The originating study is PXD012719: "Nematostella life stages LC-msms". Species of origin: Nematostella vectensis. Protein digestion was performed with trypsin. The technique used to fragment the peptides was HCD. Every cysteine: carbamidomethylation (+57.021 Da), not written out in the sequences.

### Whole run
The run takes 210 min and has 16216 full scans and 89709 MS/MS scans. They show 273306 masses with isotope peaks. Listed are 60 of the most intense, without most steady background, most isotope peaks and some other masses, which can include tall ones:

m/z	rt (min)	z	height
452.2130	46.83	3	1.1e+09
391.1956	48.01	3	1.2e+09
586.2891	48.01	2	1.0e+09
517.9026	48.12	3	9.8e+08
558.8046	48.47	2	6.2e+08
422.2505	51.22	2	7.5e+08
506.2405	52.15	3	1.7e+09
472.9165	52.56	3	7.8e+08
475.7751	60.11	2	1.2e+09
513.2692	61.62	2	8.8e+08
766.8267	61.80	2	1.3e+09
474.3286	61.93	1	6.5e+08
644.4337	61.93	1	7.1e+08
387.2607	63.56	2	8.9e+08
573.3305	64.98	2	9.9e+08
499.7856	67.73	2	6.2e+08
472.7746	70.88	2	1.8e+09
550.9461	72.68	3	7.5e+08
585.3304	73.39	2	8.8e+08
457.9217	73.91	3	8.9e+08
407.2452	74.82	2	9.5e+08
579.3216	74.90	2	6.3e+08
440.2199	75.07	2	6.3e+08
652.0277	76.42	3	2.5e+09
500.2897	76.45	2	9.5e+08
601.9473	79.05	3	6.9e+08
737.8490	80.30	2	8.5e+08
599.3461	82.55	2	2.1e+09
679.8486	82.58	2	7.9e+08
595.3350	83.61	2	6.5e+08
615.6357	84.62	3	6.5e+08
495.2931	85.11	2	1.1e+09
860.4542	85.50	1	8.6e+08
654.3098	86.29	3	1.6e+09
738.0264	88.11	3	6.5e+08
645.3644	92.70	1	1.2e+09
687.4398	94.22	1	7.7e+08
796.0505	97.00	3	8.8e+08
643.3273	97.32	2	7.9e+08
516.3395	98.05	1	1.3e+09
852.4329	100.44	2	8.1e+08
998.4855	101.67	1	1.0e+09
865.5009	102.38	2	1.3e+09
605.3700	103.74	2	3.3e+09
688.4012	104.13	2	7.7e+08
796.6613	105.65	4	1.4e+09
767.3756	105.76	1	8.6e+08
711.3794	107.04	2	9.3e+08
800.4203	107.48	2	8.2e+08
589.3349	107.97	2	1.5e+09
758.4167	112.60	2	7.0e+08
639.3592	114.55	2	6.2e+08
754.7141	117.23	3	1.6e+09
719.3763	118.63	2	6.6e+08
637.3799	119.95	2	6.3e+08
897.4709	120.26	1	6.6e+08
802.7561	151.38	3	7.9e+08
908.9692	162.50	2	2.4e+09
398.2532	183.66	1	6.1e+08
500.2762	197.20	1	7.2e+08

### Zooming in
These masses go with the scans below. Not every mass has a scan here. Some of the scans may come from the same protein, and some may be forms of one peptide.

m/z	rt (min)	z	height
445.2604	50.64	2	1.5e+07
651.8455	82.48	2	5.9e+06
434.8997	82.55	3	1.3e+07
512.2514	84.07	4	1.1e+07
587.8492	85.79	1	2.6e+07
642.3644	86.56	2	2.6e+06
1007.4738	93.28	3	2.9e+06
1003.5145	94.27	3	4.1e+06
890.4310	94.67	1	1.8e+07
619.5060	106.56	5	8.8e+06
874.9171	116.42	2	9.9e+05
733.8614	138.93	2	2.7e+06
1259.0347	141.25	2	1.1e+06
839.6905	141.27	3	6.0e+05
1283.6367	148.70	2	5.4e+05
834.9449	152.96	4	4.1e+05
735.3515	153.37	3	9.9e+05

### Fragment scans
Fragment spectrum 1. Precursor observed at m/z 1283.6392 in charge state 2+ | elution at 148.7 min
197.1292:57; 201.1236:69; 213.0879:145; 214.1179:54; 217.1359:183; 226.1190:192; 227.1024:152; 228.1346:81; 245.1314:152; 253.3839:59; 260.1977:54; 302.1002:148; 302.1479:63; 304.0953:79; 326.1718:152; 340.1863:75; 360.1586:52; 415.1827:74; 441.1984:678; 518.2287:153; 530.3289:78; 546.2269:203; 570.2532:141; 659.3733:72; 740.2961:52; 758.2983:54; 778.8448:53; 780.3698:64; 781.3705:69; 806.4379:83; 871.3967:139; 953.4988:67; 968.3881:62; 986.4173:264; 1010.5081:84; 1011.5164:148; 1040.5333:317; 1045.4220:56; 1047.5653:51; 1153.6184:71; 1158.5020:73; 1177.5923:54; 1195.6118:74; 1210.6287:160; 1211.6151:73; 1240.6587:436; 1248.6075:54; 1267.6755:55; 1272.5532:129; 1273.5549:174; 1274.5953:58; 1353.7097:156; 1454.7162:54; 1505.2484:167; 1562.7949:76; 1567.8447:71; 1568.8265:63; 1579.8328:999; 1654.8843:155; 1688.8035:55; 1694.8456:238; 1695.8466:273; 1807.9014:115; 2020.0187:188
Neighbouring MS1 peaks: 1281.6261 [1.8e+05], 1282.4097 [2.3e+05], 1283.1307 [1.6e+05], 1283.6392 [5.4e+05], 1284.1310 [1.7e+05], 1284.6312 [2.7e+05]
Assignment: LMGDEPDLDPEISLSFFEGNVLK picked at isotope +1
Confidence: 0.90
Protein: ubiquitinyl hydrolase 1 (NEMVEDRAFT_v1g172156, A7SMM5)
Marked peaks:
ion	m/z
y14	1579.8328
int(PDLD)	441.1984
y11	1240.6587
y9	1040.5333
y15 iso1	1695.8466
b9	986.4173
y15	1694.8456
b5	546.2269
y18	2020.0187
a2	217.1359
a5	518.2287
int(EP)	227.1024
b2	245.1314
int(PDL)	326.1718
int(PD)	213.0879
b8	871.3967
y18++	1010.5081
y7	806.4379
int(MGD)	304.0953
y5	530.3289
y14-NH3	1562.7949
int(PEI)	340.1863
y6	659.3733
y10	1153.6184
int(IS)	201.1236
y8	953.4988
b3	302.1479
b9-H2O	968.3881
precursor-NH3++	1274.5953
b7	758.2983
int(NV)	214.1179
y2	260.1977
b7-H2O	740.2961

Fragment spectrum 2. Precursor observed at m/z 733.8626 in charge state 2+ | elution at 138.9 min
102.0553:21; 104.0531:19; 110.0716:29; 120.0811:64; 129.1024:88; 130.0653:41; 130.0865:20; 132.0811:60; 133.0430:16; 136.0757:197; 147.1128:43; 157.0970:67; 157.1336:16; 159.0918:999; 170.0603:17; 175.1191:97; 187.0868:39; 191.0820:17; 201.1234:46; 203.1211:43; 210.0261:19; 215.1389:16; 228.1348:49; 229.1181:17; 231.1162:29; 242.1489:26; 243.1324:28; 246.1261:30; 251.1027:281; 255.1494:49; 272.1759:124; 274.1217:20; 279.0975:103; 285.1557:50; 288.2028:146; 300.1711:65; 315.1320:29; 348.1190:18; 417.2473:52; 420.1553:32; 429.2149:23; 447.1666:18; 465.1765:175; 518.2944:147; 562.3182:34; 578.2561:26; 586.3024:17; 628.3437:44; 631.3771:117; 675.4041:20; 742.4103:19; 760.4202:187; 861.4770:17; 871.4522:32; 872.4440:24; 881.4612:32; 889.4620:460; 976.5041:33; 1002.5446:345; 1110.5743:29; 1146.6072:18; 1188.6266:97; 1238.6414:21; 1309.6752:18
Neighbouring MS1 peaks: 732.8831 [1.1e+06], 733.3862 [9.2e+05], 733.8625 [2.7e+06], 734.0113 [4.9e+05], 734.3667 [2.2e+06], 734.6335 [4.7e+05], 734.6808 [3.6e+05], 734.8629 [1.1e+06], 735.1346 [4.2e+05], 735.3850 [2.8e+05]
Assignment: DYWLEELTELR
Confidence: 0.99
Protein: phosphoenolpyruvate carboxykinase (GTP) (NEMVEDRAFT_v1g166166, A7S416)
Marked peaks:
ion	m/z
W immonium	159.0918
y7	889.4620
y8	1002.5446
a2	251.1027
Y immonium	136.0757
y6	760.4202
b3	465.1765
y4	518.2944
y2	288.2028
int(WL-CO)	272.1759
y5	631.3771
b2	279.0975
y9	1188.6266
y1	175.1191
int(WL)	300.1711
y3	417.2473
y7-H2O	871.4522
int(LE)	243.1324
b4	578.2561
y7-NH3	872.4440
int(WLE)	429.2149
E immonium	102.0553
y6-H2O	742.4103
b3-H2O	447.1666
y9-NH3++	586.3024
int(LT)	215.1389

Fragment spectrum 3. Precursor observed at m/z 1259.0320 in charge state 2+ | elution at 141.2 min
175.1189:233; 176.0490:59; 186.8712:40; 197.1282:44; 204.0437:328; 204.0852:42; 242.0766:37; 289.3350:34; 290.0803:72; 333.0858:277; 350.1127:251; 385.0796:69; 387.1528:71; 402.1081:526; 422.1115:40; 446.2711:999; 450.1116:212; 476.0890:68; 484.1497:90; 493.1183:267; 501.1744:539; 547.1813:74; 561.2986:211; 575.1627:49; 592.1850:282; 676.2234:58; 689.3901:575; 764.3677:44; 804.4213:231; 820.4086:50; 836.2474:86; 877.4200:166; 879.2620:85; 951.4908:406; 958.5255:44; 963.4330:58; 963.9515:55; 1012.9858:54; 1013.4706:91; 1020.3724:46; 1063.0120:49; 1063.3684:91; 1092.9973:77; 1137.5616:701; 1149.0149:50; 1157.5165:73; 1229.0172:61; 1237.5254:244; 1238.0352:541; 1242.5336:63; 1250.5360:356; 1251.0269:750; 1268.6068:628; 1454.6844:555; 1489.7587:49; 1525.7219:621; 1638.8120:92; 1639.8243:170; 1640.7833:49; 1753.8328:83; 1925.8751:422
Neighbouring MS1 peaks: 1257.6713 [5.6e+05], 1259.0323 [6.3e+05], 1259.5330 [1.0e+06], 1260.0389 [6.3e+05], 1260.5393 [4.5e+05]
Assignment: CECVGDDINWMWFDKDGTLR
Confidence: 0.99
Protein: phosphoenolpyruvate carboxykinase (GTP) (NEMVEDRAFT_v1g166166, A7S416)
Marked peaks:
ion	m/z
y4	446.2711
precursor-NH3++ iso1	1251.0269
y9	1137.5616
y10	1268.6068
y6	689.3901
y11	1454.6844
y8	951.4908
precursor-NH3++	1250.5360
y1	175.1189
y7	804.4213
b3	450.1116
y5	561.2986
b9	1063.3684
b7	836.2474
b2	290.0803
int(VGDD)	387.1528
a3	422.1115

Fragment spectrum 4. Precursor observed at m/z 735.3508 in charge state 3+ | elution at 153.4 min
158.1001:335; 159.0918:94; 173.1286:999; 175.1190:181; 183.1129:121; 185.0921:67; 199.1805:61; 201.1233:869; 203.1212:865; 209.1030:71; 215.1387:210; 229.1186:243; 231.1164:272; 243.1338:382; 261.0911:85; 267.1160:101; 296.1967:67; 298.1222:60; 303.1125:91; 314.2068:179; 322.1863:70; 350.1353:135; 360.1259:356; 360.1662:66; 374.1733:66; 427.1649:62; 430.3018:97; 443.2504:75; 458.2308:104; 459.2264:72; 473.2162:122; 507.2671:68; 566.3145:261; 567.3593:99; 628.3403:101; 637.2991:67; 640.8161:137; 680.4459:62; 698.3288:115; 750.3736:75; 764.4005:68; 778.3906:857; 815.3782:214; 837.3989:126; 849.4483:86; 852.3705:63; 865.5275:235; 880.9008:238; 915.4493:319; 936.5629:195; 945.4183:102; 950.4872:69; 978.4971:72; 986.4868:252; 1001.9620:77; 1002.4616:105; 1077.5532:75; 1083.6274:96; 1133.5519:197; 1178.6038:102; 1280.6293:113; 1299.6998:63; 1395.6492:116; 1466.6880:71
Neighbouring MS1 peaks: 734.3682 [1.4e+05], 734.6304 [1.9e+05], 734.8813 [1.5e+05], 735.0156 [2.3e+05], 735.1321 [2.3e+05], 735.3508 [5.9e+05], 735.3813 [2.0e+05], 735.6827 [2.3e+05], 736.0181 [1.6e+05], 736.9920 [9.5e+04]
Assignment: SLLEMYADFFAHPDMFIR picked at isotope +1
Confidence: 0.99
Protein: Oxysterol-binding protein (NEMVEDRAFT_v1g159961, A7RL46)
Marked peaks:
ion	m/z
a2	173.1286
b2	201.1233
y6	778.3906
int(LE)	243.1338
y7	915.4493
y4	566.3145
y8	986.4868
y14++	880.9008
y13++	815.3782
int(LE-CO)	215.1387
y9	1133.5519
y1	175.1190
b3	314.2068
y10++	640.8161
int(YAD)	350.1353
b2-H2O	183.1129
y11	1395.6492
y11++	698.3288
y10	1280.6293
y16++ iso1	1002.4616
y7++	458.2308
y15++	945.4183
int(EM)	261.0911
y16++	1001.9620
b4	443.2504
int(AH)	209.1030
y12	1466.6880
b3-H2O	296.1967
int(LEM)	374.1733

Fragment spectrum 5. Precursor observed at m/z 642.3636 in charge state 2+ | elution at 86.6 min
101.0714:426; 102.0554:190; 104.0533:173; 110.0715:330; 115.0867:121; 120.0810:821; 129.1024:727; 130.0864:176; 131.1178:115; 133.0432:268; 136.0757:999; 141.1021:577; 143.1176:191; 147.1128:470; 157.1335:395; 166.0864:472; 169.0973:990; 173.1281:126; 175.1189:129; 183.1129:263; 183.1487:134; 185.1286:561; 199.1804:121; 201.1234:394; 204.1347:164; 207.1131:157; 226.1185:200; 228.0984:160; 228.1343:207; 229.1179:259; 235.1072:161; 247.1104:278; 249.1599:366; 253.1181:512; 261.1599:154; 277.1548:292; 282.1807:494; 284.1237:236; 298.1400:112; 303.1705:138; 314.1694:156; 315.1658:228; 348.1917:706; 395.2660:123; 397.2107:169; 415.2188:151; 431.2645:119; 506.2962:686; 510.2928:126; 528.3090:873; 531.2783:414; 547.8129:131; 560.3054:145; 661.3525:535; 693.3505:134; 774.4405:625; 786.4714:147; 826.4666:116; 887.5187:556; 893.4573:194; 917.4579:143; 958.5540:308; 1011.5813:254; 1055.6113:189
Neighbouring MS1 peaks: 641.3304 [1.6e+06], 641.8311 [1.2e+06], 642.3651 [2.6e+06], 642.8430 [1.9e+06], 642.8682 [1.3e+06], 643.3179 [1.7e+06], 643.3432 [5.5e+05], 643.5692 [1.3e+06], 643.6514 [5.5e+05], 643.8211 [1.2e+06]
Assignment: LDPALLTENGIK
Confidence: 0.99
Protein: ubiquitinyl hydrolase 1 (NEMVEDRAFT_v1g172156, A7SMM5)
Marked peaks:
ion	m/z
y10++	528.3090
y1-H2O	129.1024
y7	774.4405
y8	887.5187
y6	661.3525
int(PAL)	282.1807
y1	147.1128
a2	201.1234
y9	958.5540
b2	229.1179
int(DPA)	284.1237
E immonium	102.0554
y10	1055.6113
y1-NH3	130.0864
b4	397.2107
y5	560.3054
b5	510.2928
int(PALL)	395.2660
y4	431.2645

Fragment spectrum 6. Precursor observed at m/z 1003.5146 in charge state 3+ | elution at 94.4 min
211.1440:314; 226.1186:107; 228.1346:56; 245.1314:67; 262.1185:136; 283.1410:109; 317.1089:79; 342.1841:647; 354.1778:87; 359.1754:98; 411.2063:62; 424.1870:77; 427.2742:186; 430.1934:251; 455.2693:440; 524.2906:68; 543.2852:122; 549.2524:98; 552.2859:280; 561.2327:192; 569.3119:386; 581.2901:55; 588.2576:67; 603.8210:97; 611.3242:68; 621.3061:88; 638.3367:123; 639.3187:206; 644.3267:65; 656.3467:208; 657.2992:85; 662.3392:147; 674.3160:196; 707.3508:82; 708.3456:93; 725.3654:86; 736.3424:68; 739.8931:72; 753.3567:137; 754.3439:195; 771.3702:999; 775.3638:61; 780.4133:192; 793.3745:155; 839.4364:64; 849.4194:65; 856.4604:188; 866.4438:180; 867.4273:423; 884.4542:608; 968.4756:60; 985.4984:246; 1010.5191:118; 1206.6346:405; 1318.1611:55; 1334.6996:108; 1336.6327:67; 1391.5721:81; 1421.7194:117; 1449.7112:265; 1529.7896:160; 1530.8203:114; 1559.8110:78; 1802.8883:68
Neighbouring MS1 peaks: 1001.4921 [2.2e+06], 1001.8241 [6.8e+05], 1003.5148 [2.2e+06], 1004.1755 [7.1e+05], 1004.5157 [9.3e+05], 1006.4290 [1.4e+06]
Assignment: FNIYNGARPSESLPQGAPVTEGITQYAK
Confidence: 0.90
Protein: ubiquitinyl hydrolase 1 (NEMVEDRAFT_v1g172156, A7SMM5)
Marked peaks:
ion	m/z
y11	1206.6346
b13	1449.7112
y7	780.4133
b2	262.1185
y9	1010.5191
a13	1421.7194
y13	1334.6996
y11++	603.8210
b13++	725.3654
y15	1559.8110
b17	1802.8883
b12	1336.6327

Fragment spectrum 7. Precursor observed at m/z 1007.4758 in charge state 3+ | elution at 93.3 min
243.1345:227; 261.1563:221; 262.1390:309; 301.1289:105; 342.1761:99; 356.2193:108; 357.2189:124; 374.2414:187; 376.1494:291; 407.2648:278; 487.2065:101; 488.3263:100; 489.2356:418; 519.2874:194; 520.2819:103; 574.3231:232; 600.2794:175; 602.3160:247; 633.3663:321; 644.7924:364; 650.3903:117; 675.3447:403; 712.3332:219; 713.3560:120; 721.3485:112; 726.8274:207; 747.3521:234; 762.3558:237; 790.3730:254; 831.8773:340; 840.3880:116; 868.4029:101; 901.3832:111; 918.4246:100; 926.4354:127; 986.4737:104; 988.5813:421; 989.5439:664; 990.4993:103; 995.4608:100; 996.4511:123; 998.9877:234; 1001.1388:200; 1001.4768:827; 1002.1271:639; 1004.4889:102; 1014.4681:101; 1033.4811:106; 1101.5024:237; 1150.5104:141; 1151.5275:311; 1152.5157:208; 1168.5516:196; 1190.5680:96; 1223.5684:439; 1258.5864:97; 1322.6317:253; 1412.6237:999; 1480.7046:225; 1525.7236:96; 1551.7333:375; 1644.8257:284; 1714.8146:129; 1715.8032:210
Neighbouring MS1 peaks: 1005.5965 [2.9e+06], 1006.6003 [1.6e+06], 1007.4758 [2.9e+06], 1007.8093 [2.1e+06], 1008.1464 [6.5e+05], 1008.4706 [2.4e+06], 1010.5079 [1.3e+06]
Assignment: unassigned

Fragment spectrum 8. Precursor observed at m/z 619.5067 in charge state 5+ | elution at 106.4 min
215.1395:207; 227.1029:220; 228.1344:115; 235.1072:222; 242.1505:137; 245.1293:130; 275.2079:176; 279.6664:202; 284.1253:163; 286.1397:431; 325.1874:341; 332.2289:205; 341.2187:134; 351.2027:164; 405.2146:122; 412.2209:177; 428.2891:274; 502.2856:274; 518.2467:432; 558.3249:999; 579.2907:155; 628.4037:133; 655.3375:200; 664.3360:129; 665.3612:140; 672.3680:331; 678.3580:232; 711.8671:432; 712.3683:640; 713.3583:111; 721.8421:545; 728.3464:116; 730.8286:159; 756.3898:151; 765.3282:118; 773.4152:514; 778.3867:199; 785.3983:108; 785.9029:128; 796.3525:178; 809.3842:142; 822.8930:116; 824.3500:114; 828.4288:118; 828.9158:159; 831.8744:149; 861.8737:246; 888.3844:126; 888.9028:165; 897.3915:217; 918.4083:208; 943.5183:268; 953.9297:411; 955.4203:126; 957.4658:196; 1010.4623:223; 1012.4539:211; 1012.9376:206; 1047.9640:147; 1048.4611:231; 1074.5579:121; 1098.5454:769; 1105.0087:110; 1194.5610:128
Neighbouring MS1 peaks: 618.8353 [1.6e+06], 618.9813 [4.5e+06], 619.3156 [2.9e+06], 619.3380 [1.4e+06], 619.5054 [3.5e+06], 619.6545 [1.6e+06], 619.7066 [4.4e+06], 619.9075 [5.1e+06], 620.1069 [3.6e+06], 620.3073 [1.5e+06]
Assignment: IASNIAHDEGWLAEHMMIMGLTNPEGKK
Confidence: 0.90
Protein: phosphoenolpyruvate carboxykinase (GTP) (NEMVEDRAFT_v1g166166, A7S416)
Marked peaks:
ion	m/z
y5	558.3249
y7	773.4152
b17++	953.9297
y6	672.3680
y9	943.5183
y3	332.2289
y5++	279.6664
y6-NH3	655.3375
int(PEGK)	412.2209
y2	275.2079
int(PEG)	284.1253
y7-NH3	756.3898
b11	1194.5610
y10	1074.5579
b15++	822.8930

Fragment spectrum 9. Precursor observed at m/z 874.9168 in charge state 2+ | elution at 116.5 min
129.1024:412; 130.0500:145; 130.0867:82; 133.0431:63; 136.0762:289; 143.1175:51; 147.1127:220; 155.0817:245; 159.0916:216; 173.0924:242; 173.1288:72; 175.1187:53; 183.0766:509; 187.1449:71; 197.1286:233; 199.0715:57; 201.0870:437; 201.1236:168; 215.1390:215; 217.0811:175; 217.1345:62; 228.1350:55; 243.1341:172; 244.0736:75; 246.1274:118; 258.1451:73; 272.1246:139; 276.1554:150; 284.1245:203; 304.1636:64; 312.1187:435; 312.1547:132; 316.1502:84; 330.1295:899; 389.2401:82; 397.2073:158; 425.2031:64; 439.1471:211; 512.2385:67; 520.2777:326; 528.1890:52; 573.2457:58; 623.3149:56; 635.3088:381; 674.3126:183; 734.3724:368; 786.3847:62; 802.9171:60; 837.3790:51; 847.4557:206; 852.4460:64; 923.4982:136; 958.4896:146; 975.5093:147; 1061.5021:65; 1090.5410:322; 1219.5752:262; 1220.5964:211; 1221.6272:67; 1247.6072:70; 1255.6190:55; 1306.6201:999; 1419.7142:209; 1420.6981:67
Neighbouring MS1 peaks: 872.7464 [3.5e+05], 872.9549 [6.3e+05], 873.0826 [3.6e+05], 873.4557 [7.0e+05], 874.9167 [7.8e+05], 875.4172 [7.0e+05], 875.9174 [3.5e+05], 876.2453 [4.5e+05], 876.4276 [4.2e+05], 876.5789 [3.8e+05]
Assignment: EAEISEDQIVDMLEK
Confidence: 0.99
Protein: Phosducin domain-containing protein (NEMVEDRAFT_v1g119091, A7SI18)
Marked peaks:
ion	m/z
y11	1306.6201
b3	330.1295
b2-H2O	183.0766
b2	201.0870
b3-H2O	312.1187
y1-H2O	129.1024
y5	635.3088
y6	734.3724
y4	520.2777
y9	1090.5410
y10	1219.5752
a2	173.0924
y1	147.1127
int(EI-CO)	215.1390
y12	1419.7142
y7	847.4557
int(SE)	217.0811
int(EI)	243.1341
int(IS)	201.1236
y2	276.1554
y8	975.5093
y8-NH3	958.4896
y1-NH3	130.0867
y3	389.2401
y2-H2O	258.1451
int(IS-CO)	173.1288
b5-H2O	512.2385
b4-H2O	425.2031
int(SE-H2O)	199.0715

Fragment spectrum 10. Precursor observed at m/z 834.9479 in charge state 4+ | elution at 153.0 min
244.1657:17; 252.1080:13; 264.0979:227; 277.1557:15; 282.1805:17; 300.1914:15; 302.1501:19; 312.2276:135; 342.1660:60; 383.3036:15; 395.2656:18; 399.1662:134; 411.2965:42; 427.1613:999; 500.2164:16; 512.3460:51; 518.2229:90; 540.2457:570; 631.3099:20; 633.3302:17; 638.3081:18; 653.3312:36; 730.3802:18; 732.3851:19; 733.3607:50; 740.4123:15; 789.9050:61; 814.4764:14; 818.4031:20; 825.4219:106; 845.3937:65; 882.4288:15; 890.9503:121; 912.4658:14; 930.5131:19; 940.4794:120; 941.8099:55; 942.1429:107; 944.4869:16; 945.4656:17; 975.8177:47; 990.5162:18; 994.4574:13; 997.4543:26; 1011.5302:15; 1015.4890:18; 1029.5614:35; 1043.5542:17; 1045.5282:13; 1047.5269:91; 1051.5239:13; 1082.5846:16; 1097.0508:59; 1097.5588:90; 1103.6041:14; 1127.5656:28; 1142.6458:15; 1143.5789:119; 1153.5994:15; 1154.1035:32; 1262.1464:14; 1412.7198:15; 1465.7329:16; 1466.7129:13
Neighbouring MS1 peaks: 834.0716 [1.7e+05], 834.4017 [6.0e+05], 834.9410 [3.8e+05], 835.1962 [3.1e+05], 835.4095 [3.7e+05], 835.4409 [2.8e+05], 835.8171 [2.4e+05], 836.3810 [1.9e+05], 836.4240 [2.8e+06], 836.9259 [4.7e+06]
Assignment: VIVVTPGFTDIVDVVMAIANHPNAEVYSHVK picked at isotope +2
Confidence: 0.90
Protein: Uncharacterized protein (NEMVEDRAFT_v1g208030, A7S7K5)
Marked peaks:
ion	m/z
b3	312.2276
y16++	890.9503
y17++	940.4794
y10	1143.5789
y26+++ iso1	942.1429
y15++	825.4219
y19++	1047.5269
int(PGFTD)	518.2229
y20++ iso1	1097.5588
y14++	789.9050
y20++	1097.0508
y26+++	941.8099
b5	512.3460
y13++	733.3607
b4	411.2965
b10	1029.5614
y21++ iso1	1154.1035
int(PGFTDI)	631.3099
int(PGF)	302.1501
int(VVT-H2O)	282.1805
y5	633.3302
y13	1465.7329
y21++	1153.5994
y16-NH3++	882.4288
int(VVT)	300.1914
b11	1142.6458
a4	383.3036

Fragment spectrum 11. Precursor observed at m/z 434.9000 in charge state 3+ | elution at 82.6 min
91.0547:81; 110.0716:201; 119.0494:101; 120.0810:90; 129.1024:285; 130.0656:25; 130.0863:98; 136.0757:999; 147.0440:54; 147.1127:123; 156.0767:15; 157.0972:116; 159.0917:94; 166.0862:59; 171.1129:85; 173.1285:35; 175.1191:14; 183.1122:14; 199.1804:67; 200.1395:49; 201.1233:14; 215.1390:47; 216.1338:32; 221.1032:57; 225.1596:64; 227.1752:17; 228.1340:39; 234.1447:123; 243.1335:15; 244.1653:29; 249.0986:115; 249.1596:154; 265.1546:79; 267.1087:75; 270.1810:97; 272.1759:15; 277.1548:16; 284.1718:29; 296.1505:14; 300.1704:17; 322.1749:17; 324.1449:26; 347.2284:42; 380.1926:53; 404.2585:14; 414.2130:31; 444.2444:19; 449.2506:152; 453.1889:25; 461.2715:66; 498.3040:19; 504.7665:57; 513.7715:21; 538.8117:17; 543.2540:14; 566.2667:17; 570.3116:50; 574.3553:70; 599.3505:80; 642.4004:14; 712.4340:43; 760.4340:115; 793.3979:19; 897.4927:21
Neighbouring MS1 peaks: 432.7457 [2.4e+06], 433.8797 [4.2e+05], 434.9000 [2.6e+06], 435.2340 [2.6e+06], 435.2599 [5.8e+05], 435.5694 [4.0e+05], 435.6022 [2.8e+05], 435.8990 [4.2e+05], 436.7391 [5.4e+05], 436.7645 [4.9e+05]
Assignment: YLEHWLNLSK
Confidence: 0.99
Protein: phosphoenolpyruvate carboxykinase (GTP) (NEMVEDRAFT_v1g166166, A7S416)
Marked peaks:
ion	m/z
Y immonium	136.0757
y1-H2O	129.1024
H immonium	110.0716
a2	249.1596
y7++	449.2506
y1	147.1127
y2	234.1447
y6	760.4340
int(EH-H2O)	249.0986
y1-NH3	130.0863
W immonium	159.0917
int(EH)	267.1087
y5	574.3553
y4	461.2715
y8-H2O++	504.7665
int(LEH)	380.1926
y9++	570.3116
int(LN-CO)	200.1395
int(LE-CO)	215.1390
y3	347.2284
int(LN)	228.1340
int(LS-CO)	173.1285
y2-H2O	216.1338
int(WLN)	414.2130
int(HW)	324.1449
int(EHW)	453.1889
y7	897.4927
y8++	513.7715
y4-NH3	444.2444
int(WL)	300.1704
b2	277.1548
int(LE)	243.1335
int(WL-CO)	272.1759
int(LS)	201.1233
int(HW-CO)	296.1505
b4	543.2540
int(LS-H2O)	183.1122

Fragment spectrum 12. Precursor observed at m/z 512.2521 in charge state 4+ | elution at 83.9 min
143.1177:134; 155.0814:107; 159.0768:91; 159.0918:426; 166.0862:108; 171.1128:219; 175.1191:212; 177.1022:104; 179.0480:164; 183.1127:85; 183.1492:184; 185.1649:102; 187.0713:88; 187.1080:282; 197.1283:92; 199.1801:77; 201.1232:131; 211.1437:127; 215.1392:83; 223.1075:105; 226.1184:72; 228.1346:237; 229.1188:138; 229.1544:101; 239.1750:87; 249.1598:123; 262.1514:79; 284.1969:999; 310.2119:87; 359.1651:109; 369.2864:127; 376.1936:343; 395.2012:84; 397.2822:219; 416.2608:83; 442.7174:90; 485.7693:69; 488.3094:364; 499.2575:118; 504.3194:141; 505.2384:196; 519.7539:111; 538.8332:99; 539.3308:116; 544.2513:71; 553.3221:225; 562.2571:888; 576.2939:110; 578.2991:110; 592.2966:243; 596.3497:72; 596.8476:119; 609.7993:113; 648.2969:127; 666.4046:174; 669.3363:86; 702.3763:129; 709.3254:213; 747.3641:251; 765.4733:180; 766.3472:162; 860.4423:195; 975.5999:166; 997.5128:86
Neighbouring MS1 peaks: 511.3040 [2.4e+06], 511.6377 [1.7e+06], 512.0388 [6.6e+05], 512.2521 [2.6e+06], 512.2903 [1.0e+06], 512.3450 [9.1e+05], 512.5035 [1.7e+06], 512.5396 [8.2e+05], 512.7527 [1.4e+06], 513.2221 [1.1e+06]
Assignment: LDKNEHFLWPGFGENSR
Confidence: 0.99
Protein: phosphoenolpyruvate carboxykinase (GTP) (NEMVEDRAFT_v1g166166, A7S416)
Marked peaks:
ion	m/z
y5	562.2571
W immonium	159.0918
y3	376.1936
b9++	592.2966
y6	709.3254
y1	175.1191
y4	505.2384
y7	766.3472
b2	229.1188
a2	201.1232
b8++	499.2575
y3-NH3	359.1651
b7++	442.7174
b8	997.5128
b11++	669.3363
b9+++	395.2012
y2	262.1514
y5-H2O	544.2513
Probable second peptide in the scan: AGVIDTPLVIHQLR (3+), giving b3 228.1346, y3 416.2608, y4 553.3221, y5 666.4046, y6 765.4733

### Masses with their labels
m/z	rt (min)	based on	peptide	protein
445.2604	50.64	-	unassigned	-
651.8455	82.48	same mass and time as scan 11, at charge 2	YLEHWLNLSK	phosphoenolpyruvate carboxykinase (GTP) (A7S416)
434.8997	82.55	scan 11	YLEHWLNLSK	phosphoenolpyruvate carboxykinase (GTP) (A7S416)
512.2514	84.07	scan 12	LDKNEHFLWPGFGENSR	phosphoenolpyruvate carboxykinase (GTP) (A7S416)
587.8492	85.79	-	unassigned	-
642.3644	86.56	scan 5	LDPALLTENGIK	ubiquitinyl hydrolase 1 (A7SMM5)
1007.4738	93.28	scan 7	unassigned	-
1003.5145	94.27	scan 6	FNIYNGARPSESLPQGAPVTEGITQYAK	ubiquitinyl hydrolase 1 (A7SMM5)
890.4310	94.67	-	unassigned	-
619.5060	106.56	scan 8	IASNIAHDEGWLAEHMMIMGLTNPEGKK	phosphoenolpyruvate carboxykinase (GTP) (A7S416)
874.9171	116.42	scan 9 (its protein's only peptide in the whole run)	EAEISEDQIVDMLEK	Phosducin domain-containing protein (A7SI18) (rests on one peptide)
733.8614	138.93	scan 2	DYWLEELTELR	phosphoenolpyruvate carboxykinase (GTP) (A7S416)
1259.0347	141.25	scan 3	CECVGDDINWMWFDKDGTLR	phosphoenolpyruvate carboxykinase (GTP) (A7S416)
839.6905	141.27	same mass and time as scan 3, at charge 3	CECVGDDINWMWFDKDGTLR	phosphoenolpyruvate carboxykinase (GTP) (A7S416)
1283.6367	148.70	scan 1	LMGDEPDLDPEISLSFFEGNVLK picked at isotope +1	ubiquitinyl hydrolase 1 (A7SMM5)
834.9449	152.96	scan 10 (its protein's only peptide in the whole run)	VIVVTPGFTDIVDVVMAIANHPNAEVYSHVK picked at isotope +2	Uncharacterized protein (A7S7K5) (rests on one peptide)
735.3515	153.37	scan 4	SLLEMYADFFAHPDMFIR picked at isotope +1	Oxysterol-binding protein (A7RL46)

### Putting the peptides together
- Scans 1, 5 and 6: 3 peptides of ubiquitinyl hydrolase 1 (NEMVEDRAFT_v1g172156, A7SMM5). These scans cover residues 185-212 and 705-739 of its 2489 residues.
- Scans 2, 3, 8, 11 and 12: 5 peptides of phosphoenolpyruvate carboxykinase (GTP) (NEMVEDRAFT_v1g166166, A7S416). These scans cover residues 241-268, 296-315, 485-494, 511-527 and 579-589 of its 619 residues.